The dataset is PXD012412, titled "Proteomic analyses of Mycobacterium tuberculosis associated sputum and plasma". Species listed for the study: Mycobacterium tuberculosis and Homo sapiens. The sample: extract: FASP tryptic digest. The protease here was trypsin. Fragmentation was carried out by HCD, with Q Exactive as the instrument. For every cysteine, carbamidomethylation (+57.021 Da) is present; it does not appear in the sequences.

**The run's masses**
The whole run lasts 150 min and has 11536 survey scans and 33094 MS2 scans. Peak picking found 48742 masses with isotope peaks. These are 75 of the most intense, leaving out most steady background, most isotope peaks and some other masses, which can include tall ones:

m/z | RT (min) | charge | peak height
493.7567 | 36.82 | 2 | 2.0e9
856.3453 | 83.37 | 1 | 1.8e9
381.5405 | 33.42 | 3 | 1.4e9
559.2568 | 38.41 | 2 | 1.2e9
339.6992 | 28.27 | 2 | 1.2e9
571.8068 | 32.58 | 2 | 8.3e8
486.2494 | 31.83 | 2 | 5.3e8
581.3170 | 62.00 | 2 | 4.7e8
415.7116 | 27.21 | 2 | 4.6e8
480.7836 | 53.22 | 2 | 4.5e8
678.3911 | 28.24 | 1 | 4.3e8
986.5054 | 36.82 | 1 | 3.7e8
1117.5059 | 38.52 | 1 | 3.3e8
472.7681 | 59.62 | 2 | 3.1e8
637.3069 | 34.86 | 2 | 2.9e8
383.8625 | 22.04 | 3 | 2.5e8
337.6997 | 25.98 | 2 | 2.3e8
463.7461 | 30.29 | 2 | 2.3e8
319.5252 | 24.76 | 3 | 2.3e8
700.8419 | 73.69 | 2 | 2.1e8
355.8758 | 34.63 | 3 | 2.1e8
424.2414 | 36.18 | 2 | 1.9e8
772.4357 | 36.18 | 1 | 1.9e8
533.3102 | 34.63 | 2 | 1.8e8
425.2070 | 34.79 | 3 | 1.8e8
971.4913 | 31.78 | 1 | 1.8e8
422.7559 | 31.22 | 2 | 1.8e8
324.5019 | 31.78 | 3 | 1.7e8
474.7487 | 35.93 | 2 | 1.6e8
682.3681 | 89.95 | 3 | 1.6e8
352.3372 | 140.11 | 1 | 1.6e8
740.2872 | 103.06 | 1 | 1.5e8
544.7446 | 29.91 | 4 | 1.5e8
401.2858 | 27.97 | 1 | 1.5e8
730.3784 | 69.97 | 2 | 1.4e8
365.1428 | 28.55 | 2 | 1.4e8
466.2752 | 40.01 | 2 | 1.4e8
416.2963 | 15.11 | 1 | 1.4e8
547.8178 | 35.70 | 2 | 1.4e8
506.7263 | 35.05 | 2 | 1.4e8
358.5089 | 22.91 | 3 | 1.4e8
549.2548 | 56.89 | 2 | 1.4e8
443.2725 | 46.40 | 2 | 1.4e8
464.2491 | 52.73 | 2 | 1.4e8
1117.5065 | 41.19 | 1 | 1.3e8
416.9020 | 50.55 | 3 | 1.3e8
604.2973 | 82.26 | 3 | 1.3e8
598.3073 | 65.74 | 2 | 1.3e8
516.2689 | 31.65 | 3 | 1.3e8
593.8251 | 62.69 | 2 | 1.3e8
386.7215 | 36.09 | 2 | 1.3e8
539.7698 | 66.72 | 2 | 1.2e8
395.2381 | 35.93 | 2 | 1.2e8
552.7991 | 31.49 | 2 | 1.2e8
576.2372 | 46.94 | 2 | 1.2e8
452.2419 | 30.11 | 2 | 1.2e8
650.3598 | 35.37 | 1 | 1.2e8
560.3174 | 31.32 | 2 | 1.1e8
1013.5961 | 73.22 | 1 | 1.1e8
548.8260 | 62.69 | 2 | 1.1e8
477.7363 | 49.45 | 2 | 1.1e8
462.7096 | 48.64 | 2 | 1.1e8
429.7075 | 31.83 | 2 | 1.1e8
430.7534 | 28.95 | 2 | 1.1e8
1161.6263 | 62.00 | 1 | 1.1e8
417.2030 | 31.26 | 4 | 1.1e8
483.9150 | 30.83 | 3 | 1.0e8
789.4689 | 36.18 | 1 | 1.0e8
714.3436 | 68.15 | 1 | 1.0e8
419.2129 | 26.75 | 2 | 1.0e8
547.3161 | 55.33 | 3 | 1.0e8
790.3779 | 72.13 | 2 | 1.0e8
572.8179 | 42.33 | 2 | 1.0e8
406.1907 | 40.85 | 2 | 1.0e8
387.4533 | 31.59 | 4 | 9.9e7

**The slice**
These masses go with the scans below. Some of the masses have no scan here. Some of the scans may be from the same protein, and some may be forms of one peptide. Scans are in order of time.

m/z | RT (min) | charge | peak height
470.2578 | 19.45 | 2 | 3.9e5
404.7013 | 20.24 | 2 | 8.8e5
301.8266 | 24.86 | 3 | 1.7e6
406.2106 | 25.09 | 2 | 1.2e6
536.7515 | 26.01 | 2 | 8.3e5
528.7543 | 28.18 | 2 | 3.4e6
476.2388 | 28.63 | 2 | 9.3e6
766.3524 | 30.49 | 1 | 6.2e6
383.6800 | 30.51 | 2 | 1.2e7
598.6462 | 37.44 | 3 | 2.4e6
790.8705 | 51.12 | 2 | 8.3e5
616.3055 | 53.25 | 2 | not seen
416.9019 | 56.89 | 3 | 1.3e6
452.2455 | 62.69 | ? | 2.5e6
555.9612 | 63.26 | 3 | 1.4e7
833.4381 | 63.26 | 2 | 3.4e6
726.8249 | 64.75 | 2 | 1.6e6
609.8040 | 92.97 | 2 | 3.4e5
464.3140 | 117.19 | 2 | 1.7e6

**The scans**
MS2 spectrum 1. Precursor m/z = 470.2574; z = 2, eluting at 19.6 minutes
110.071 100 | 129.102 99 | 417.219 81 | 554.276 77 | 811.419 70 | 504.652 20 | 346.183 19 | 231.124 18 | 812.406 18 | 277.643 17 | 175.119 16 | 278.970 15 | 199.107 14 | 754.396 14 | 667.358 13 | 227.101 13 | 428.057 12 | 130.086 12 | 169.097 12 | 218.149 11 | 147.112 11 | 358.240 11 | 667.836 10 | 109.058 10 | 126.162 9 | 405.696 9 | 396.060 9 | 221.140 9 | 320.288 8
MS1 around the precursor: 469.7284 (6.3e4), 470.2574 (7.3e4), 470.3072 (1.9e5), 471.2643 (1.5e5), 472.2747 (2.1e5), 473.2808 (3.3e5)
Annotation: 175.119 [y1 +R]; 346.183 [y3 +NG]; 417.219 [y4 +A]; 554.276 [y5 +H]; 277.643 [y5++]; 667.358 [y6 +L]; 754.396 [y7 +S]; 811.419 [y8 +G]; 169.097 [b2-NH3]; 110.071 [immonium H]
Top candidate: KGSLHANGR
Estimated probability: 0.99
Source protein: Ceruloplasmin (CP, P00450)

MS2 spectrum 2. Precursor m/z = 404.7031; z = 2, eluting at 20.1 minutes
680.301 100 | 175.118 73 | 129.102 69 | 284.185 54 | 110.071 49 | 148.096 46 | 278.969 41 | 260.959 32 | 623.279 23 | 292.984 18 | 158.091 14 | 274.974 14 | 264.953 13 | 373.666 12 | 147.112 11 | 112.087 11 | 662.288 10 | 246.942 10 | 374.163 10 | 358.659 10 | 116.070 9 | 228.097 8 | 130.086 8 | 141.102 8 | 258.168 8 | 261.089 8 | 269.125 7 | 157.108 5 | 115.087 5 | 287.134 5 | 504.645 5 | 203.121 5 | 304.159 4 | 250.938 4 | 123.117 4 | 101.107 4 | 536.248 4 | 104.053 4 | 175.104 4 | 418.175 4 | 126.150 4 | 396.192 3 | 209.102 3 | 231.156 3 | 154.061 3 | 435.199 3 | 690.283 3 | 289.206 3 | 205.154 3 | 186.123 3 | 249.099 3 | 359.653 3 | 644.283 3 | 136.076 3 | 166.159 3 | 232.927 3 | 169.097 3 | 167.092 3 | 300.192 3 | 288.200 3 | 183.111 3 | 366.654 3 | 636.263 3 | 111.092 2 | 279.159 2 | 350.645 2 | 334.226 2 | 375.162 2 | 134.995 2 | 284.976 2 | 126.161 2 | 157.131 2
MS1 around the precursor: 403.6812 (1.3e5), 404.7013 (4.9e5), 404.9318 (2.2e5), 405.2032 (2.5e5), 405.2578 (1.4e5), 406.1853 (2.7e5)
Annotation: 175.118 [y1 +R]; 304.159 [y2 +E]; 435.199 [y3 +M]; 536.248 [y4 +T]; 623.279 [y5 +S]; 680.301 [y6 +G]; 186.123 [b2 +KG]; 157.108 [y1-H2O]; 158.091 [y1-NH3]; 287.134 [y2-NH3]; 418.175 [y3-NH3]; 662.288 [y6-H2O]; 169.097 [b2-NH3]; 101.107 [a1]; 396.192 [parent-NH3++]; 104.053 [immonium M]; 112.087 [immonium R-NH3]
Top candidate: KGSTMER
Estimated probability: 0.99
Source protein: Cytochrome b-245 light chain (CYBA, P13498)

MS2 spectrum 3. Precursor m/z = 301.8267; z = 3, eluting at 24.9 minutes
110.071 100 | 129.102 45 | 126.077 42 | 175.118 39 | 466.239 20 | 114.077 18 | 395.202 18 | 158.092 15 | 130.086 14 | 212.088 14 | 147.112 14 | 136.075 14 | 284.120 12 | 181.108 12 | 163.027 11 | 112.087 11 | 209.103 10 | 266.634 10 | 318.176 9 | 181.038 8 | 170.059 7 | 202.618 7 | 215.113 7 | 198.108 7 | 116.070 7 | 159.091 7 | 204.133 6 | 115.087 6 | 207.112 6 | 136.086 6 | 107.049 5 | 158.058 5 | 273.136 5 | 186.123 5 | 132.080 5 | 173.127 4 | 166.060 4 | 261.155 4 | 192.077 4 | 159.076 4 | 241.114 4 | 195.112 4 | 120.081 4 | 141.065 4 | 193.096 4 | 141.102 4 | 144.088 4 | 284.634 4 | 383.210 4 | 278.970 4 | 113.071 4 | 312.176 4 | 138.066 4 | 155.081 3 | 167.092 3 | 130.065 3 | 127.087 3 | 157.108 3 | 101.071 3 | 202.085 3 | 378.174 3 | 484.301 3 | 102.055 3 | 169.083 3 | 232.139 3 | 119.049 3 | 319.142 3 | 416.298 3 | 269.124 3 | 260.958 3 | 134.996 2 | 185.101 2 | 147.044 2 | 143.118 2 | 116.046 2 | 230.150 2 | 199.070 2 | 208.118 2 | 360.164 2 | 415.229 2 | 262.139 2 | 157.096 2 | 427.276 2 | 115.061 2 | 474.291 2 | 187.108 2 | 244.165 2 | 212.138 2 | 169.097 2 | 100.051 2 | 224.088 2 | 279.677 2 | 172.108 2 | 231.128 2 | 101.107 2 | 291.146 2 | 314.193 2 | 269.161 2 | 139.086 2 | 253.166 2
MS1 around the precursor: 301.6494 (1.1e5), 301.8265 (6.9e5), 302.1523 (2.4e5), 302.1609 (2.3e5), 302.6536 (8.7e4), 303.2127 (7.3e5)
Annotation: 175.118 [y1 +R]; 312.176 [y2 +H]; 129.102 [b2++ +KK]; 202.618 [b3++ +M(+15.99)]; 231.128 [b4++ +G]; 157.108 [y1-H2O]; 158.092 [y1-NH3]; 101.107 [a1]; 110.071 [immonium H]; 112.087 [immonium R-NH3]
Top candidate: KKM(+15.99)GMHR
Estimated probability: 0.35
Source protein: Protein hinderin (KIAA1328, Q86T90), if the peptide is right

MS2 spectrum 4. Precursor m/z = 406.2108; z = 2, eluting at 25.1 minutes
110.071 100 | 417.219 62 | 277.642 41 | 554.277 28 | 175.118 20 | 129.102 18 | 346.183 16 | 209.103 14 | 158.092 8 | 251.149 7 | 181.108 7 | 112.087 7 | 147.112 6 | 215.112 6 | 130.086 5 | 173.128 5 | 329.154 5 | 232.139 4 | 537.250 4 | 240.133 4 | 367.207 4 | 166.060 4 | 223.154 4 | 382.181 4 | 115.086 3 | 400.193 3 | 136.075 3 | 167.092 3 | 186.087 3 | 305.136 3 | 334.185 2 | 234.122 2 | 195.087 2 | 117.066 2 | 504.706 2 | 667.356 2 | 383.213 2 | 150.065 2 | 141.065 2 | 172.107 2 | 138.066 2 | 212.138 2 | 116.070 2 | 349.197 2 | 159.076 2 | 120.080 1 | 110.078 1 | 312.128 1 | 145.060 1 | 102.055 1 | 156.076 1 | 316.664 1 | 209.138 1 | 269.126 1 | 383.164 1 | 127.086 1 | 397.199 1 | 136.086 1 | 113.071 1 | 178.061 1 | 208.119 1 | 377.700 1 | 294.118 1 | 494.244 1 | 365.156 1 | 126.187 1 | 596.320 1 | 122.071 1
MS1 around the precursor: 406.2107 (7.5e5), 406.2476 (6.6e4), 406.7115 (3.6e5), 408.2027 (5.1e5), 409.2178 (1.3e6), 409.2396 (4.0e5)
Against scan 1, the neutral mass is about 128.09 Da lighter. Shared peaks include scan 1's y1, y3, y4, y5, y5++ and y6.
Annotation: 175.118 [y1 +R]; 232.139 [y2 +G]; 346.183 [y3 +N]; 417.219 [y4 +A]; 554.277 [y5 +H]; 277.642 [y5++]; 667.356 [y6 +L]; 334.185 [y6++]; 377.700 [y7++ +S]; 145.060 [b2 +GS]; 158.092 [y1-NH3]; 215.112 [y2-NH3]; 329.154 [y3-NH3]; 400.193 [y4-NH3]; 537.250 [y5-NH3]; 269.126 [y5-NH3++]; 240.133 [b3-H2O]; 117.066 [a2]; 181.108 [internal-HA-CO]; 186.087 [internal-AN]; 209.103 [internal-HA]; 223.154 [internal-LH-CO]; 251.149 [internal-LH]; 110.071 [immonium H]; 112.087 [immonium R-NH3]
Top candidate: GSLHANGR
Estimated probability: 0.99
Source protein: Ceruloplasmin (CP, P00450)

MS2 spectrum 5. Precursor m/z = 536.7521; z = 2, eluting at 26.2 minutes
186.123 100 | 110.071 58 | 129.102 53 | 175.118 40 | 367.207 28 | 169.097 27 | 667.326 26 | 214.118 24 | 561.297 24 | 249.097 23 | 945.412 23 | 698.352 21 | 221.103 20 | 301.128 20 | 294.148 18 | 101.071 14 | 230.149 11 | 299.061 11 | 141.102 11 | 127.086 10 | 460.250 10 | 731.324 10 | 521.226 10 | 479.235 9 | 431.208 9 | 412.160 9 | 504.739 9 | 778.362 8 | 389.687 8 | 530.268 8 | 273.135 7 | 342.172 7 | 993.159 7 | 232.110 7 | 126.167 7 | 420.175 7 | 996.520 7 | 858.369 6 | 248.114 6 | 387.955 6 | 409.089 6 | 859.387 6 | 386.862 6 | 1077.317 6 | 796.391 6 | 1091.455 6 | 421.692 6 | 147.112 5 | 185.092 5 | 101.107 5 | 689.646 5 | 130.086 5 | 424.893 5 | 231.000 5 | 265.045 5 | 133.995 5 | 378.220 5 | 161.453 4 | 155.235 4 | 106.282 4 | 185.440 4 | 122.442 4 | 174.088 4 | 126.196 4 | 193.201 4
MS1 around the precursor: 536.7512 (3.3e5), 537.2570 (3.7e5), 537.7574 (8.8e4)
Annotation: 147.112 [y1 +K]; 294.148 [y2 +M(+15.99)]; 431.208 [y3 +H]; 731.324 [y5 +HY]; 859.387 [y6 +Q]; 214.118 [b2 +NV]; 342.172 [b3 +Q]; 479.235 [b4 +H]; 129.102 [y1-H2O]; 130.086 [y1-NH3]; 230.149 [y2-CH4SO]; 367.207 [y3-CH4SO]; 530.268 [y4-CH4SO]; 667.326 [y5-CH4SO]; 186.123 [a2]; 101.071 [immonium Q]; 101.107 [immonium K]; 110.071 [immonium H]
Top candidate: NVQHYHM(+15.99)K
Estimated probability: 0.99
Source protein: Peptidoglycan recognition protein 1 (PGLYRP1, O75594)
Apparently also in the isolation window: KSCHTAVDR, charge 2, m/z 537.26; its peaks: 175.118 [y1]; 460.250 [y4]; 561.297 [y5]; 698.352 [y6]; 945.412 [y8]

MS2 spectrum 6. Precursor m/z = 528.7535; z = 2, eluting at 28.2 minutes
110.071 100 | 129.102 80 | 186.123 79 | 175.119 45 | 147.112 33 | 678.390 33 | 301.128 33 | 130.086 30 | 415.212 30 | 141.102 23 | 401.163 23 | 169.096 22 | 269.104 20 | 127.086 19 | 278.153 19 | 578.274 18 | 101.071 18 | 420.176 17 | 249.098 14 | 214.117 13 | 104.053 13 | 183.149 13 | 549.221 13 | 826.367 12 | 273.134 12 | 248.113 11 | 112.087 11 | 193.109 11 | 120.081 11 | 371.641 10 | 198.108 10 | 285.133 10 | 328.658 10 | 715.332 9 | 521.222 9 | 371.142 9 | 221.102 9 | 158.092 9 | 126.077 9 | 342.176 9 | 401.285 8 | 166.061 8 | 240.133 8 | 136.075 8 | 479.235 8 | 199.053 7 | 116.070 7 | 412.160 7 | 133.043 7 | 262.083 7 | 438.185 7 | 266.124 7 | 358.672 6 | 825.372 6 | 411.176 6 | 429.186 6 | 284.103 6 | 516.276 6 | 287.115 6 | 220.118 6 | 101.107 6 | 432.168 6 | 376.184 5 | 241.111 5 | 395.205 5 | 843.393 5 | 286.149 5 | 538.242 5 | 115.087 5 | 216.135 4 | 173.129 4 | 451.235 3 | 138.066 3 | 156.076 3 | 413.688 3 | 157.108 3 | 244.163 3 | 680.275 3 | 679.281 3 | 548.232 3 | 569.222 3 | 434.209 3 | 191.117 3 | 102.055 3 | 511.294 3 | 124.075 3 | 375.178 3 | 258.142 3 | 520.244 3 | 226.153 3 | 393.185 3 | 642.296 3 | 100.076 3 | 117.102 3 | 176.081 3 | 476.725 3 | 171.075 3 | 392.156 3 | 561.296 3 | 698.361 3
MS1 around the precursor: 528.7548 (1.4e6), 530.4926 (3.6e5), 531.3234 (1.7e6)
Compared with scan 5, this peptide measures about 16.00 Da lighter. Shared peaks include that scan's b2, b3, b4 and y1. Shifted by that mass: that scan's y2 to 278.153, y3 to 415.212, y5 to 715.332, y6 to 843.393.
Annotation: 147.112 [y1 +K]; 278.153 [y2 +M]; 415.212 [y3 +H]; 578.274 [y4 +Y]; 715.332 [y5 +H]; 843.393 [y6 +Q]; 214.117 [b2 +NV]; 342.176 [b3 +Q]; 479.235 [b4 +H]; 642.296 [b5 +Y]; 129.102 [y1-H2O]; 130.086 [y1-NH3]; 826.367 [y6-NH3]; 413.688 [y6-NH3++]; 186.123 [a2]; 520.244 [parent-NH3++]; 429.186 [internal-QHY]; 432.168 [internal-YHM]; 438.185 [internal-HYH]; 101.071 [immonium Q]; 101.107 [immonium K]; 104.053 [immonium M]; 110.071 [immonium H]; 136.075 [immonium Y]
Top candidate: NVQHYHMK
Estimated probability: 0.99
Source protein: Peptidoglycan recognition protein 1 (PGLYRP1, O75594)

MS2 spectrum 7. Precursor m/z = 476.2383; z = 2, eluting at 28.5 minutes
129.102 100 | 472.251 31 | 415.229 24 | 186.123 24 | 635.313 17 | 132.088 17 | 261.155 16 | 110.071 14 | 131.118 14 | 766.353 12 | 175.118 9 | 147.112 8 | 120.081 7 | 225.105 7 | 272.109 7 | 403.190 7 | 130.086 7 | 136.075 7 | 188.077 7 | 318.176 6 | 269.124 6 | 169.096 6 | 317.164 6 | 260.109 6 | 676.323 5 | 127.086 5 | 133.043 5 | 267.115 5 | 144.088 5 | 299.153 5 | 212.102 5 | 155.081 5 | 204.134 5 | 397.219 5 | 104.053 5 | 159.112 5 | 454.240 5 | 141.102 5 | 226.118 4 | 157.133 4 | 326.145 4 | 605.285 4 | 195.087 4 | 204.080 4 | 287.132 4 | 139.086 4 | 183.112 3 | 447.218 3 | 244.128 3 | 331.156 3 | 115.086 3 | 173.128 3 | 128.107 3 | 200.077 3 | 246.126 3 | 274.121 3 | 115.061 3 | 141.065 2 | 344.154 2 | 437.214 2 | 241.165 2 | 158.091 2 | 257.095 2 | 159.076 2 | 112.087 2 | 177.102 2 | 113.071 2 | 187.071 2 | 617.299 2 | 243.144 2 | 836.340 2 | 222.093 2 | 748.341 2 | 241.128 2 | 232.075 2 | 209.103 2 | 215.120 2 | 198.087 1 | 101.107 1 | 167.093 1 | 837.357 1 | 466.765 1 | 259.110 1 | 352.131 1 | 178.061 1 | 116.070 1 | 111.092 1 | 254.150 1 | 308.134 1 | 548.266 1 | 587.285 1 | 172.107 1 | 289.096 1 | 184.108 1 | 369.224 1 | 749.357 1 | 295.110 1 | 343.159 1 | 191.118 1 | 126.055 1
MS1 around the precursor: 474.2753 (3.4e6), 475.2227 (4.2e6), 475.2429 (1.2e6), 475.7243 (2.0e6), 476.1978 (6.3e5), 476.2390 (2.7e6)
Annotation: 147.112 [y1 +K]; 204.134 [y2 +G]; 261.155 [y3 +G]; 318.176 [y4 +G]; 415.229 [y5 +P]; 472.251 [y6 +G]; 635.313 [y7 +Y]; 766.353 [y8 +M]; 186.123 [b2 +GK]; 317.164 [b3 +M]; 748.341 [b8]; 403.190 [b9++ +G]; 129.102 [y1-H2O]; 130.086 [y1-NH3]; 243.144 [y3-H2O]; 244.128 [y3-NH3]; 169.096 [b2-NH3]; 299.153 [b3-H2O]; 212.102 [internal-GPG]; 269.124 [internal-GPGG]; 352.131 [internal-MYG]; 101.107 [immonium K]; 104.053 [immonium M]; 136.075 [immonium Y]
Top candidate: GKMYGPGGGK
Estimated probability: 0.99
Source protein: Pancreatic adenocarcinoma up-regulated factor (ZG16B, Q96DA0)

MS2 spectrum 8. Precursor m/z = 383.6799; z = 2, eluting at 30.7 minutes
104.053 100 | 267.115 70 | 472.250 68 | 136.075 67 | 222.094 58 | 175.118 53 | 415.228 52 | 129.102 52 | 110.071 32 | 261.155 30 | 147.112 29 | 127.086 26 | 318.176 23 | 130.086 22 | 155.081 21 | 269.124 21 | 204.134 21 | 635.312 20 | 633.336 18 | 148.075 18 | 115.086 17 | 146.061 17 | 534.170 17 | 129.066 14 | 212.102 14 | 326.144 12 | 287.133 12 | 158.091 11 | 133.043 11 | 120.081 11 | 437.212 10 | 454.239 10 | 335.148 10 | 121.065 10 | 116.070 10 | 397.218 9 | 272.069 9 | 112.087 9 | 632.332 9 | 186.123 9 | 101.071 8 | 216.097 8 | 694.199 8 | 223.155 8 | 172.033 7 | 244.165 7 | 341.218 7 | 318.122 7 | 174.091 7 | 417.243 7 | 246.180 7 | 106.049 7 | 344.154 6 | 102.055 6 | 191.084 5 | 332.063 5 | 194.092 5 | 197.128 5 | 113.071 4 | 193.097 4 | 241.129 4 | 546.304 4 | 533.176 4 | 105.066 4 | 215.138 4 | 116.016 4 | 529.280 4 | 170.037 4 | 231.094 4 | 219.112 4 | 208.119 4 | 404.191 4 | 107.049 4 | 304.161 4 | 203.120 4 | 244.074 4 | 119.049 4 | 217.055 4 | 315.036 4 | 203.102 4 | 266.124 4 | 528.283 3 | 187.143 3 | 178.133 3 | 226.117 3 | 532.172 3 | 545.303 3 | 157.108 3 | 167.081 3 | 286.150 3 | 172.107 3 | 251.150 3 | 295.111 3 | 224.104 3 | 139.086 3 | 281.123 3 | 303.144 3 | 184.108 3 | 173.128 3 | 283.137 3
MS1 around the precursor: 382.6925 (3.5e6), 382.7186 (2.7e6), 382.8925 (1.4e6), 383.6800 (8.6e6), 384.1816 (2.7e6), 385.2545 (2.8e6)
Against scan 7, this peptide measures about 185.12 Da lighter. The peaks in common include that scan's y1, y2, y3, y4, y5, y6 and y7.
Annotation: 147.112 [y1 +K]; 204.134 [y2 +G]; 261.155 [y3 +G]; 318.176 [y4 +G]; 415.228 [y5 +P]; 208.119 [y5++]; 472.250 [y6 +G]; 635.312 [y7 +Y]; 295.111 [b2 +MY]; 129.102 [y1-H2O]; 130.086 [y1-NH3]; 186.123 [y2-H2O]; 267.115 [a2]; 212.102 [internal-GPG]; 269.124 [internal-GPGG]; 104.053 [immonium M]; 136.075 [immonium Y]
Top candidate: MYGPGGGK
Estimated probability: 0.99
Source protein: Pancreatic adenocarcinoma up-regulated factor (ZG16B, Q96DA0)

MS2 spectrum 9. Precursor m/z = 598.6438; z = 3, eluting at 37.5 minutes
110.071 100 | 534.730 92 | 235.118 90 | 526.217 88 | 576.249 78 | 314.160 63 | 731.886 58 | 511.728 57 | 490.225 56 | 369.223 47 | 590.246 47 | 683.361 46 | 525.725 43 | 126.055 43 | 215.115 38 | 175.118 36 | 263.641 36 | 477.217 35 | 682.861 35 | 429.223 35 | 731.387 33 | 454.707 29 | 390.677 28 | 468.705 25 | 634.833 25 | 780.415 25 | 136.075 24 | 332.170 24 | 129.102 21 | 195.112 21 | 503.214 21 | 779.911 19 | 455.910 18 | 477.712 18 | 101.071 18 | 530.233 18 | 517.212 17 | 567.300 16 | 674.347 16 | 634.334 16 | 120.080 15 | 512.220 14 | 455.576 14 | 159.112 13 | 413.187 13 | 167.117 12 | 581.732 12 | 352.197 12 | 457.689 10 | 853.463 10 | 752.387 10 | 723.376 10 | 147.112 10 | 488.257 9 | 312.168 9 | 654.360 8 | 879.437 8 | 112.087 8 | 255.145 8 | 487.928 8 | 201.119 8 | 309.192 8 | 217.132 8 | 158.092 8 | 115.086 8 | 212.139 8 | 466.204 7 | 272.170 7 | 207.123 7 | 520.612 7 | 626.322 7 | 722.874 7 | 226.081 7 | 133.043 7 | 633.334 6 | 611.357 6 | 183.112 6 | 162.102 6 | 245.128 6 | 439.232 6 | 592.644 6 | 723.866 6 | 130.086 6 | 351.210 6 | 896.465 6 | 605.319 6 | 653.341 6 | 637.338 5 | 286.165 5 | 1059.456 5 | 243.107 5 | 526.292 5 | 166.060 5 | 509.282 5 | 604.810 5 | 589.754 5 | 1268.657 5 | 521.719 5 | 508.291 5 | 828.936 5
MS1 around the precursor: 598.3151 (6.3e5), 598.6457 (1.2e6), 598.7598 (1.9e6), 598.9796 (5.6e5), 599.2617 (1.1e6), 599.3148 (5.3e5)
Annotation: 175.118 [y1 +R]; 272.170 [y2 +P]; 369.223 [y3 +P]; 654.360 [y5 +Q(+0.98)R]; 896.465 [y7 +NQ]; 1268.657 [y10 +PFQ]; 634.833 [y10++]; 731.886 [y12++ +PP]; 488.257 [y12+++]; 828.936 [y14++ +PP]; 235.118 [b2 +HP]; 332.170 [b3 +P]; 429.223 [b4 +P]; 215.115 [b4++]; 263.641 [b5++ +P]; 312.168 [b6++ +P]; 158.092 [y1-NH3]; 255.145 [y2-NH3]; 351.210 [y3-H2O]; 352.197 [y3-NH3]; 637.338 [y5-NH3]; 879.437 [y7-NH3]; 314.160 [b3-H2O]; 605.319 [b6-H2O]; 752.387 [b7-H2O]; 207.123 [a2]; 592.644 [parent-H2O+++]; 439.232 [internal-PPPF]; 633.334 [internal-PPPPPF]; 101.071 [immonium Q]; 110.071 [immonium H]; 112.087 [immonium R-NH3]; 120.080 [immonium F]
Top candidate: HPPPPPFQNQQ(+0.98)RPPR
Estimated probability: 0.65
Next best: HPPPPPFQN(+0.98)QQRPPR 0.15; HPPPPPFQNQ(+0.98)QRPPR 0.10
Source protein: Proline-rich protein 4 (PRR4, Q16378)

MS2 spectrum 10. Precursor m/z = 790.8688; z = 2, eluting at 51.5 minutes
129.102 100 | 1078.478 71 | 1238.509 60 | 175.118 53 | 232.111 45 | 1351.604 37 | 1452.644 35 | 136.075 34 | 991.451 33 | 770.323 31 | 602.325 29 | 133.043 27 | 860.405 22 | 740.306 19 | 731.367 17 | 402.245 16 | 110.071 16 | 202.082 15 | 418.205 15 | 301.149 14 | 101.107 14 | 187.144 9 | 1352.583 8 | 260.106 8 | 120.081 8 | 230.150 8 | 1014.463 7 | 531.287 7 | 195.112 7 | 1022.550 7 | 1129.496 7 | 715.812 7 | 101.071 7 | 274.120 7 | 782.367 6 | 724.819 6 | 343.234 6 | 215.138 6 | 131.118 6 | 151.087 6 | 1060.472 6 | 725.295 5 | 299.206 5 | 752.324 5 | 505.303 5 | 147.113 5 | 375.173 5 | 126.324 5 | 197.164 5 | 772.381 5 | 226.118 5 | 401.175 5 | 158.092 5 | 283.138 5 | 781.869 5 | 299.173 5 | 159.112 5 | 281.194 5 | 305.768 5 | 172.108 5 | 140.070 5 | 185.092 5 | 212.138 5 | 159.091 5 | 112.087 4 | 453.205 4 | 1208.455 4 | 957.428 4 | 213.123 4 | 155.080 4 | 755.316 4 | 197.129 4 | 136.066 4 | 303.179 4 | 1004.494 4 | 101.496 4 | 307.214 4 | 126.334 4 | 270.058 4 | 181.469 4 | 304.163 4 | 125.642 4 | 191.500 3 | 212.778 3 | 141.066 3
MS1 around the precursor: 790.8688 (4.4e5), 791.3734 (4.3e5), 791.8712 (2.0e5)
Annotation: 175.118 [y1 +R]; 304.163 [y2 +E]; 418.205 [y3 +N]; 531.287 [y4 +I]; 602.325 [y5 +A]; 731.367 [y6 +E]; 860.405 [y7 +E]; 991.451 [y8 +M]; 1078.478 [y9 +S]; 1238.509 [y10 +C]; 1351.604 [y11 +L]; 1452.644 [y12 +T]; 230.150 [b2 +KT]; 343.234 [b3 +L]; 158.092 [y1-NH3]; 401.175 [y3-NH3]; 1060.472 [y9-H2O]; 212.138 [b2-H2O]; 213.123 [b2-NH3]; 101.107 [a1]; 781.869 [parent-H2O++]; 782.367 [parent-NH3++]; 187.144 [internal-TL-CO]; 197.129 [internal-TL-H2O]; 215.138 [internal-TL]; 274.120 [internal-LC]; 299.173 [internal-AIN]; 112.087 [immonium R-NH3]; 133.043 [immonium C(cam)]
Top candidate: KTLCSMEEAINER
Estimated probability: 0.99
Source protein: Resistin (RETN, Q9HD89)

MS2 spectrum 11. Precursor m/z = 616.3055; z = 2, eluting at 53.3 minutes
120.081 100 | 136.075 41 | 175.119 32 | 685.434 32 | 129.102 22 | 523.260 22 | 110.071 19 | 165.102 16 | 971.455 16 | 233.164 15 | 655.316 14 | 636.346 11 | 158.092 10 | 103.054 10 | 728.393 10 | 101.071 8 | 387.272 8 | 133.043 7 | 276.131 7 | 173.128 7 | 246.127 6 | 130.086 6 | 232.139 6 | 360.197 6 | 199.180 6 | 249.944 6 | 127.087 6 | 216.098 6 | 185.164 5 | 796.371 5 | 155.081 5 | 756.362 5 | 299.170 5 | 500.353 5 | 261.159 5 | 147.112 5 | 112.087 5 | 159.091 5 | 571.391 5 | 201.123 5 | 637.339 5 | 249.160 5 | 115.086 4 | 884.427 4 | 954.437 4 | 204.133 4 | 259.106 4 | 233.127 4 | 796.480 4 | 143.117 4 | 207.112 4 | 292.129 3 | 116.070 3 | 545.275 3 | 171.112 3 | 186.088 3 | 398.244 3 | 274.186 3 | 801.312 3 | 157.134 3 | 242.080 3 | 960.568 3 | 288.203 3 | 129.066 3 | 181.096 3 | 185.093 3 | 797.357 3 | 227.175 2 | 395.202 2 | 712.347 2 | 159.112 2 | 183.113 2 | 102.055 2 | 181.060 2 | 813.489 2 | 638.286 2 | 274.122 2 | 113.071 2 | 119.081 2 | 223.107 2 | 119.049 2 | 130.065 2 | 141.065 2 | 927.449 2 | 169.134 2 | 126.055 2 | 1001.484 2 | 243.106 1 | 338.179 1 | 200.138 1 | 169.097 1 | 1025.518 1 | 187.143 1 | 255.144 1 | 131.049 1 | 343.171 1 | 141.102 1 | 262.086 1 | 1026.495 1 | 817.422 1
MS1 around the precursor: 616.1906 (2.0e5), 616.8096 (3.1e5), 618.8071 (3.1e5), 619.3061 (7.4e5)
Annotation: 175.119 [y1 +R]; 338.179 [y2 +Y]; 395.202 [y3 +G]; 655.316 [y5 +PY]; 756.362 [y6 +T]; 884.427 [y7 +Q]; 971.455 [y8 +S]; 261.159 [b2 +FL]; 158.092 [y1-NH3]; 638.286 [y5-NH3]; 954.437 [y8-NH3]; 233.164 [a2]; 101.071 [immonium Q]; 112.087 [immonium R-NH3]; 120.081 [immonium F]; 136.075 [immonium Y]
Top candidate: FLSQTPYGYR
Estimated probability: 0.99
Source protein: Glutaminyl-peptide cyclotransferase (QPCT, Q16769)

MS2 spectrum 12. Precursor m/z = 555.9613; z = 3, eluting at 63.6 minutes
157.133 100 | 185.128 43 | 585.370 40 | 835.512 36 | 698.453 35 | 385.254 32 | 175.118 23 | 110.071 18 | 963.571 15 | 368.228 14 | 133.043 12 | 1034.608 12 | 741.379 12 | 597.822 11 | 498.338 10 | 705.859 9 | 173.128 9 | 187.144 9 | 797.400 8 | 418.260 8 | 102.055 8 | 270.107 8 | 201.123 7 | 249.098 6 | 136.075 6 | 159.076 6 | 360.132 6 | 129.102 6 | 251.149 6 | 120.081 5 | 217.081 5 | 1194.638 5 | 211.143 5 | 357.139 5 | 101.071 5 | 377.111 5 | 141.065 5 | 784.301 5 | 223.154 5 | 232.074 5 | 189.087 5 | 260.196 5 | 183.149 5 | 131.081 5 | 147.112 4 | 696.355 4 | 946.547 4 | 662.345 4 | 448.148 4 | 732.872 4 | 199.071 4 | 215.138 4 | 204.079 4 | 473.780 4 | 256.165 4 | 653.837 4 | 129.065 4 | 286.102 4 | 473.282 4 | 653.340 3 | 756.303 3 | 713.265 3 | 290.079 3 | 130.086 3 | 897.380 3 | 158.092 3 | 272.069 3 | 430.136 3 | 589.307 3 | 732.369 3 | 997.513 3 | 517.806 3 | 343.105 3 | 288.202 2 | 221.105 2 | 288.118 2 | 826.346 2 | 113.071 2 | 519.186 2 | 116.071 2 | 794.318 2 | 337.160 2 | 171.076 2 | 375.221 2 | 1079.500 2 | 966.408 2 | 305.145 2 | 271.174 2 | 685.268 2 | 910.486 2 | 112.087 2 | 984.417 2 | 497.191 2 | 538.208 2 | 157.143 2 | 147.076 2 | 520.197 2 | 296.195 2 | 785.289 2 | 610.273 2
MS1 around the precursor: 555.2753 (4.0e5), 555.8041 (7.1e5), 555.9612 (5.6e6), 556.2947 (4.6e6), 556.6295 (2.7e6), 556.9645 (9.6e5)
Annotation: 175.118 [y1 +R]; 288.202 [y2 +L]; 385.254 [y3 +P]; 498.338 [y4 +L]; 585.370 [y5 +S]; 698.453 [y6 +L]; 835.512 [y7 +H]; 418.260 [y7++]; 963.571 [y8 +Q]; 1034.608 [y9 +A]; 517.806 [y9++]; 1194.638 [y10 +C]; 597.822 [y10++]; 662.345 [y11++ +E]; 705.859 [y12++ +S]; 741.379 [y13++ +A]; 185.128 [b2 +AL]; 256.165 [b3 +A]; 158.092 [y1-NH3]; 271.174 [y2-NH3]; 368.228 [y3-NH3]; 946.547 [y8-NH3]; 473.282 [y8-H2O++]; 473.780 [y8-NH3++]; 589.307 [y10-NH3++]; 653.340 [y11-H2O++]; 732.369 [y13-H2O++]; 732.872 [y13-NH3++]; 157.133 [a2]; 131.081 [internal-AS-CO]; 141.065 [internal-AS-H2O]; 159.076 [internal-AS]; 173.128 [internal-LS-CO]; 183.149 [internal-LP-CO]; 189.087 [internal-SE-CO]; 199.071 [internal-SE-H2O]; 201.123 [internal-LS]; 204.079 [internal-CA-CO]; 211.143 [internal-LP]; 217.081 [internal-SE]; 223.154 [internal-HL-CO]; 232.074 [internal-CA]; 251.149 [internal-HL]; 270.107 [internal-ASE-H2O]; 272.069 [internal-EC-H2O]; 288.118 [internal-ASE]; 290.079 [internal-EC]; 337.160 [internal-AQH]; 360.132 [internal-CAQ]; 377.111 [internal-SEC]; 448.148 [internal-ASEC]; 497.191 [internal-CAQH]; 101.071 [immonium Q]; 102.055 [immonium E]; 110.071 [immonium H]; 112.087 [immonium R-NH3]; 133.043 [immonium C(cam)]; 653.837 [y11-H2O++ isotope]
Top candidate: ALASECAQHLSLPLR
Estimated probability: 0.99
Source protein: Peptidoglycan recognition protein 1 (PGLYRP1, O75594)

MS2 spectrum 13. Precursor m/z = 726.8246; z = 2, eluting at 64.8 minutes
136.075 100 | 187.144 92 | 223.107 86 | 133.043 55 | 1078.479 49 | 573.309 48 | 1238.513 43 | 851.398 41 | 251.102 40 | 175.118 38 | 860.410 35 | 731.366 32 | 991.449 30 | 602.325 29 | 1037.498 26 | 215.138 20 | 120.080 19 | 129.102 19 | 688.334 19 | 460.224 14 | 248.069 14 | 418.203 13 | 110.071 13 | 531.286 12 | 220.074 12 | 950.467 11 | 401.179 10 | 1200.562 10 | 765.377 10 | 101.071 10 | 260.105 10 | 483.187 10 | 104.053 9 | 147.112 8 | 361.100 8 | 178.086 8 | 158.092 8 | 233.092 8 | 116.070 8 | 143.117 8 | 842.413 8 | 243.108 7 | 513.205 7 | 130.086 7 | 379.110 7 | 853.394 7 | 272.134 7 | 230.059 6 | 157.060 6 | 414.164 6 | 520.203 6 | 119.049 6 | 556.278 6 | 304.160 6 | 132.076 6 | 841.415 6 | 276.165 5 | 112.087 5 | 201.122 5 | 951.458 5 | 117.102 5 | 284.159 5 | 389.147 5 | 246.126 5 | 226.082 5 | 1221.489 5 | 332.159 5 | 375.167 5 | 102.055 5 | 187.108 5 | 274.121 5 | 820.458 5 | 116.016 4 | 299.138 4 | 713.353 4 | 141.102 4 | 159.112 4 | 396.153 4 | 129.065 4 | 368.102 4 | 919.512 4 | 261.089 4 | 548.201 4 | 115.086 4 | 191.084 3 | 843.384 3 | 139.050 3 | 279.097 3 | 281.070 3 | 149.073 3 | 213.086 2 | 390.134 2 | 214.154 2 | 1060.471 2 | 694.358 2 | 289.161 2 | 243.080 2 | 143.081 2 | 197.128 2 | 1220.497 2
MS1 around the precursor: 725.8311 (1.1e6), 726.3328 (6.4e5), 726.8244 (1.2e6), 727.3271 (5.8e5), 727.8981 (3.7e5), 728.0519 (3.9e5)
Compared with scan 10, this peptide measures about 128.09 Da lighter. Recurring here: that scan's y3, y4, y5, y6, y7, y8, y9 and y10.
Annotation: 175.118 [y1 +R]; 304.160 [y2 +E]; 418.203 [y3 +N]; 531.286 [y4 +I]; 602.325 [y5 +A]; 731.366 [y6 +E]; 860.410 [y7 +E]; 991.449 [y8 +M]; 1078.479 [y9 +S]; 1238.513 [y10 +C]; 215.138 [b2 +TL]; 375.167 [b3 +C]; 158.092 [y1-NH3]; 401.179 [y3-NH3]; 713.353 [y6-H2O]; 843.384 [y7-NH3]; 1060.471 [y9-H2O]; 1220.497 [y10-H2O]; 1221.489 [y10-NH3]; 197.128 [b2-H2O]; 187.144 [a2]; 361.100 [internal-CSM-H2O]; 379.110 [internal-CSM]; 390.134 [internal-MEE]; 102.055 [immonium E]; 104.053 [immonium M]; 112.087 [immonium R-NH3]; 133.043 [immonium C(cam)]
Top candidate: TLCSMEEAINER
Estimated probability: 0.99
Source protein: Resistin (RETN, Q9HD89)

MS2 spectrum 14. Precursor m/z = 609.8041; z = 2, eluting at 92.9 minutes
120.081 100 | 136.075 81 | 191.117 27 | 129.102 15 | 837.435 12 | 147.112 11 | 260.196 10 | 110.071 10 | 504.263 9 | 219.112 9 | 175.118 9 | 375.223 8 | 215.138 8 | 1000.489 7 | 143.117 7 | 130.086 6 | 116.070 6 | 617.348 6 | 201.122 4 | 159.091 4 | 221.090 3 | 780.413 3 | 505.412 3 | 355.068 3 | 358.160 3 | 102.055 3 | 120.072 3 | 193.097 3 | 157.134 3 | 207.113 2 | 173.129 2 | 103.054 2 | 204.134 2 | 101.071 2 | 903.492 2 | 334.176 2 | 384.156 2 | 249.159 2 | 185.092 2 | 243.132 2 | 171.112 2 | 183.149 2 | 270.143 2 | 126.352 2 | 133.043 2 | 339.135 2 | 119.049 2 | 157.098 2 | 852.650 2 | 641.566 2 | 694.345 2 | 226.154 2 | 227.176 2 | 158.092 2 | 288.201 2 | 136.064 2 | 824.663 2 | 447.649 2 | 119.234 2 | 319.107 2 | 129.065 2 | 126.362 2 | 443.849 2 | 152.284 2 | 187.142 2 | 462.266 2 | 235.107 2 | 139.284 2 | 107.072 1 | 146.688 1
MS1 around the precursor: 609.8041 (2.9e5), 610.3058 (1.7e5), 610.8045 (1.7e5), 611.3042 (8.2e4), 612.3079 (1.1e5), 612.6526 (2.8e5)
Annotation: 147.112 [y1 +K]; 260.196 [y2 +L]; 375.223 [y3 +D]; 504.263 [y4 +E]; 617.348 [y5 +I]; 780.413 [y6 +Y]; 837.435 [y7 +G]; 1000.489 [y8 +Y]; 219.112 [b2 +FA]; 129.102 [y1-H2O]; 130.086 [y1-NH3]; 191.117 [a2]; 193.097 [internal-YG-CO]; 207.113 [internal-AY-CO]; 215.138 [internal-IE-CO]; 221.090 [internal-YG]; 235.107 [internal-AY]; 243.132 [internal-IE]; 334.176 [internal-GYI]; 358.160 [internal-IED]; 384.156 [internal-YGY]; 102.055 [immonium E]; 120.081 [immonium F]; 136.075 [immonium Y]
Top candidate: FAYGYIEDLK
Estimated probability: 0.99
Source protein: Leukocyte elastase inhibitor (SERPINB1, P30740)

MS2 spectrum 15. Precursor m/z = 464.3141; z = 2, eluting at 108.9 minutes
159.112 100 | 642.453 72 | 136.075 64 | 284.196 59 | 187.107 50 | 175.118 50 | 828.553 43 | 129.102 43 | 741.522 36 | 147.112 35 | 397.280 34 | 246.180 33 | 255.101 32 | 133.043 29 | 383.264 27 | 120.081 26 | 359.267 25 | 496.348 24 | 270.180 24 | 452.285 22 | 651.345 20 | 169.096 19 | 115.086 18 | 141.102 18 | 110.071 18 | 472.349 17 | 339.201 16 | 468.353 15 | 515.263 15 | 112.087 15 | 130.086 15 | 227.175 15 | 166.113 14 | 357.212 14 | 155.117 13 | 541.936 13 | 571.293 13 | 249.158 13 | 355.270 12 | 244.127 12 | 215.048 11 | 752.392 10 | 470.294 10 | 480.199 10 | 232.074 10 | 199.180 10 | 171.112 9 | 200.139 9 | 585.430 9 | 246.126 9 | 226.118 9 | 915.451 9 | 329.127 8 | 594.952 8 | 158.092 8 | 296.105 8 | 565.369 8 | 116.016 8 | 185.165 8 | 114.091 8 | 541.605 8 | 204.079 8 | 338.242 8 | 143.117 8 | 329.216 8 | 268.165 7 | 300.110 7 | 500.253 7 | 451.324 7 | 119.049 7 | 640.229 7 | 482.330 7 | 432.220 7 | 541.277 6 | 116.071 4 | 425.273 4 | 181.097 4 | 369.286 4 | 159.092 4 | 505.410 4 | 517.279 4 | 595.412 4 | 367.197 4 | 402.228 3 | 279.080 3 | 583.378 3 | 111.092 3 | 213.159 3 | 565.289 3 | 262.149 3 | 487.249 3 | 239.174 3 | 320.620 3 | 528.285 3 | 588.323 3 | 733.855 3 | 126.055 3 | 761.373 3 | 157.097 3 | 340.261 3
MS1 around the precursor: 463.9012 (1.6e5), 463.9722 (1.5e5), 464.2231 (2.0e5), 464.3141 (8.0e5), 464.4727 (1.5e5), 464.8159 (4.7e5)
Annotation: 147.112 [y1 +K]; 246.180 [y2 +V]; 359.267 [y3 +L]; 472.349 [y4 +L]; 585.430 [y5 +L]; 642.453 [y6 +G]; 741.522 [y7 +V]; 828.553 [y8 +S]; 187.107 [b2 +VS]; 129.102 [y1-H2O]; 130.086 [y1-NH3]; 169.096 [b2-H2O]; 268.165 [b3-H2O]; 159.112 [a2]; 226.118 [internal-SVG-H2O]; 244.127 [internal-SVG]; 270.180 [internal-VGL]; 284.196 [internal-GLL]; 340.261 [internal-LLL]; 357.212 [internal-SVGL]; 383.264 [internal-VGLL]; 397.280 [internal-GLLL]
Top candidate: VSVGLLLVK
Estimated probability: 0.99
Source protein: Pancreatic adenocarcinoma up-regulated factor (ZG16B, Q96DA0)

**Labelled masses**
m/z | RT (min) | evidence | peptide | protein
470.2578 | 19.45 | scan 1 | KGSLHANGR | CP
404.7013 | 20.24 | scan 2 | KGSTMER | CYBA
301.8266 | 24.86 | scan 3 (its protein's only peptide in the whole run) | KKM(+15.99)GMHR (only a guess) | KIAA1328, if the peptide is right (rests on one peptide)
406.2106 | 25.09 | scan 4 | GSLHANGR | CP
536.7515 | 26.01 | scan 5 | NVQHYHM(+15.99)K | PGLYRP1
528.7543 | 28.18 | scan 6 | NVQHYHMK | PGLYRP1
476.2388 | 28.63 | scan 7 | GKMYGPGGGK | ZG16B
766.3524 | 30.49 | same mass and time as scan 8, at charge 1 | MYGPGGGK | ZG16B
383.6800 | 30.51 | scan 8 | MYGPGGGK | ZG16B
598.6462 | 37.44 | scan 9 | HPPPPPFQNQQ(+0.98)RPPR (site uncertain) | PRR4
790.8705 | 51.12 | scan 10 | KTLCSMEEAINER | RETN
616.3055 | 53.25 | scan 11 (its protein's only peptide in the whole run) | FLSQTPYGYR | QPCT (rests on one peptide)
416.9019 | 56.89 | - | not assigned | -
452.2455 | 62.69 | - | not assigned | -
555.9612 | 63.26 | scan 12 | ALASECAQHLSLPLR | PGLYRP1
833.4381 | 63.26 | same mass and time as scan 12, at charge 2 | ALASECAQHLSLPLR | PGLYRP1
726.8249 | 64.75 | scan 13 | TLCSMEEAINER | RETN
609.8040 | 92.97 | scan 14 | FAYGYIEDLK | SERPINB1
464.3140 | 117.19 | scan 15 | VSVGLLLVK | ZG16B

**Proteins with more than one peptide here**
- Scans 1 and 4: 2 peptides of Ceruloplasmin (CP, P00450). These scans cover residues 562-570 of its 1065 residues.
- Scans 5, 6 and 12: 2 peptides of Peptidoglycan recognition protein 1 (PGLYRP1, O75594). These scans cover residues 41-55 and 79-86 of its 196 residues.
- Scans 7, 8 and 15: 3 peptides of Pancreatic adenocarcinoma up-regulated factor (ZG16B, Q96DA0). These scans cover residues 17-26 and 43-51 of its 172 residues.
- Scans 10 and 13: 2 peptides of Resistin (RETN, Q9HD89). These scans cover residues 19-31 of its 108 residues.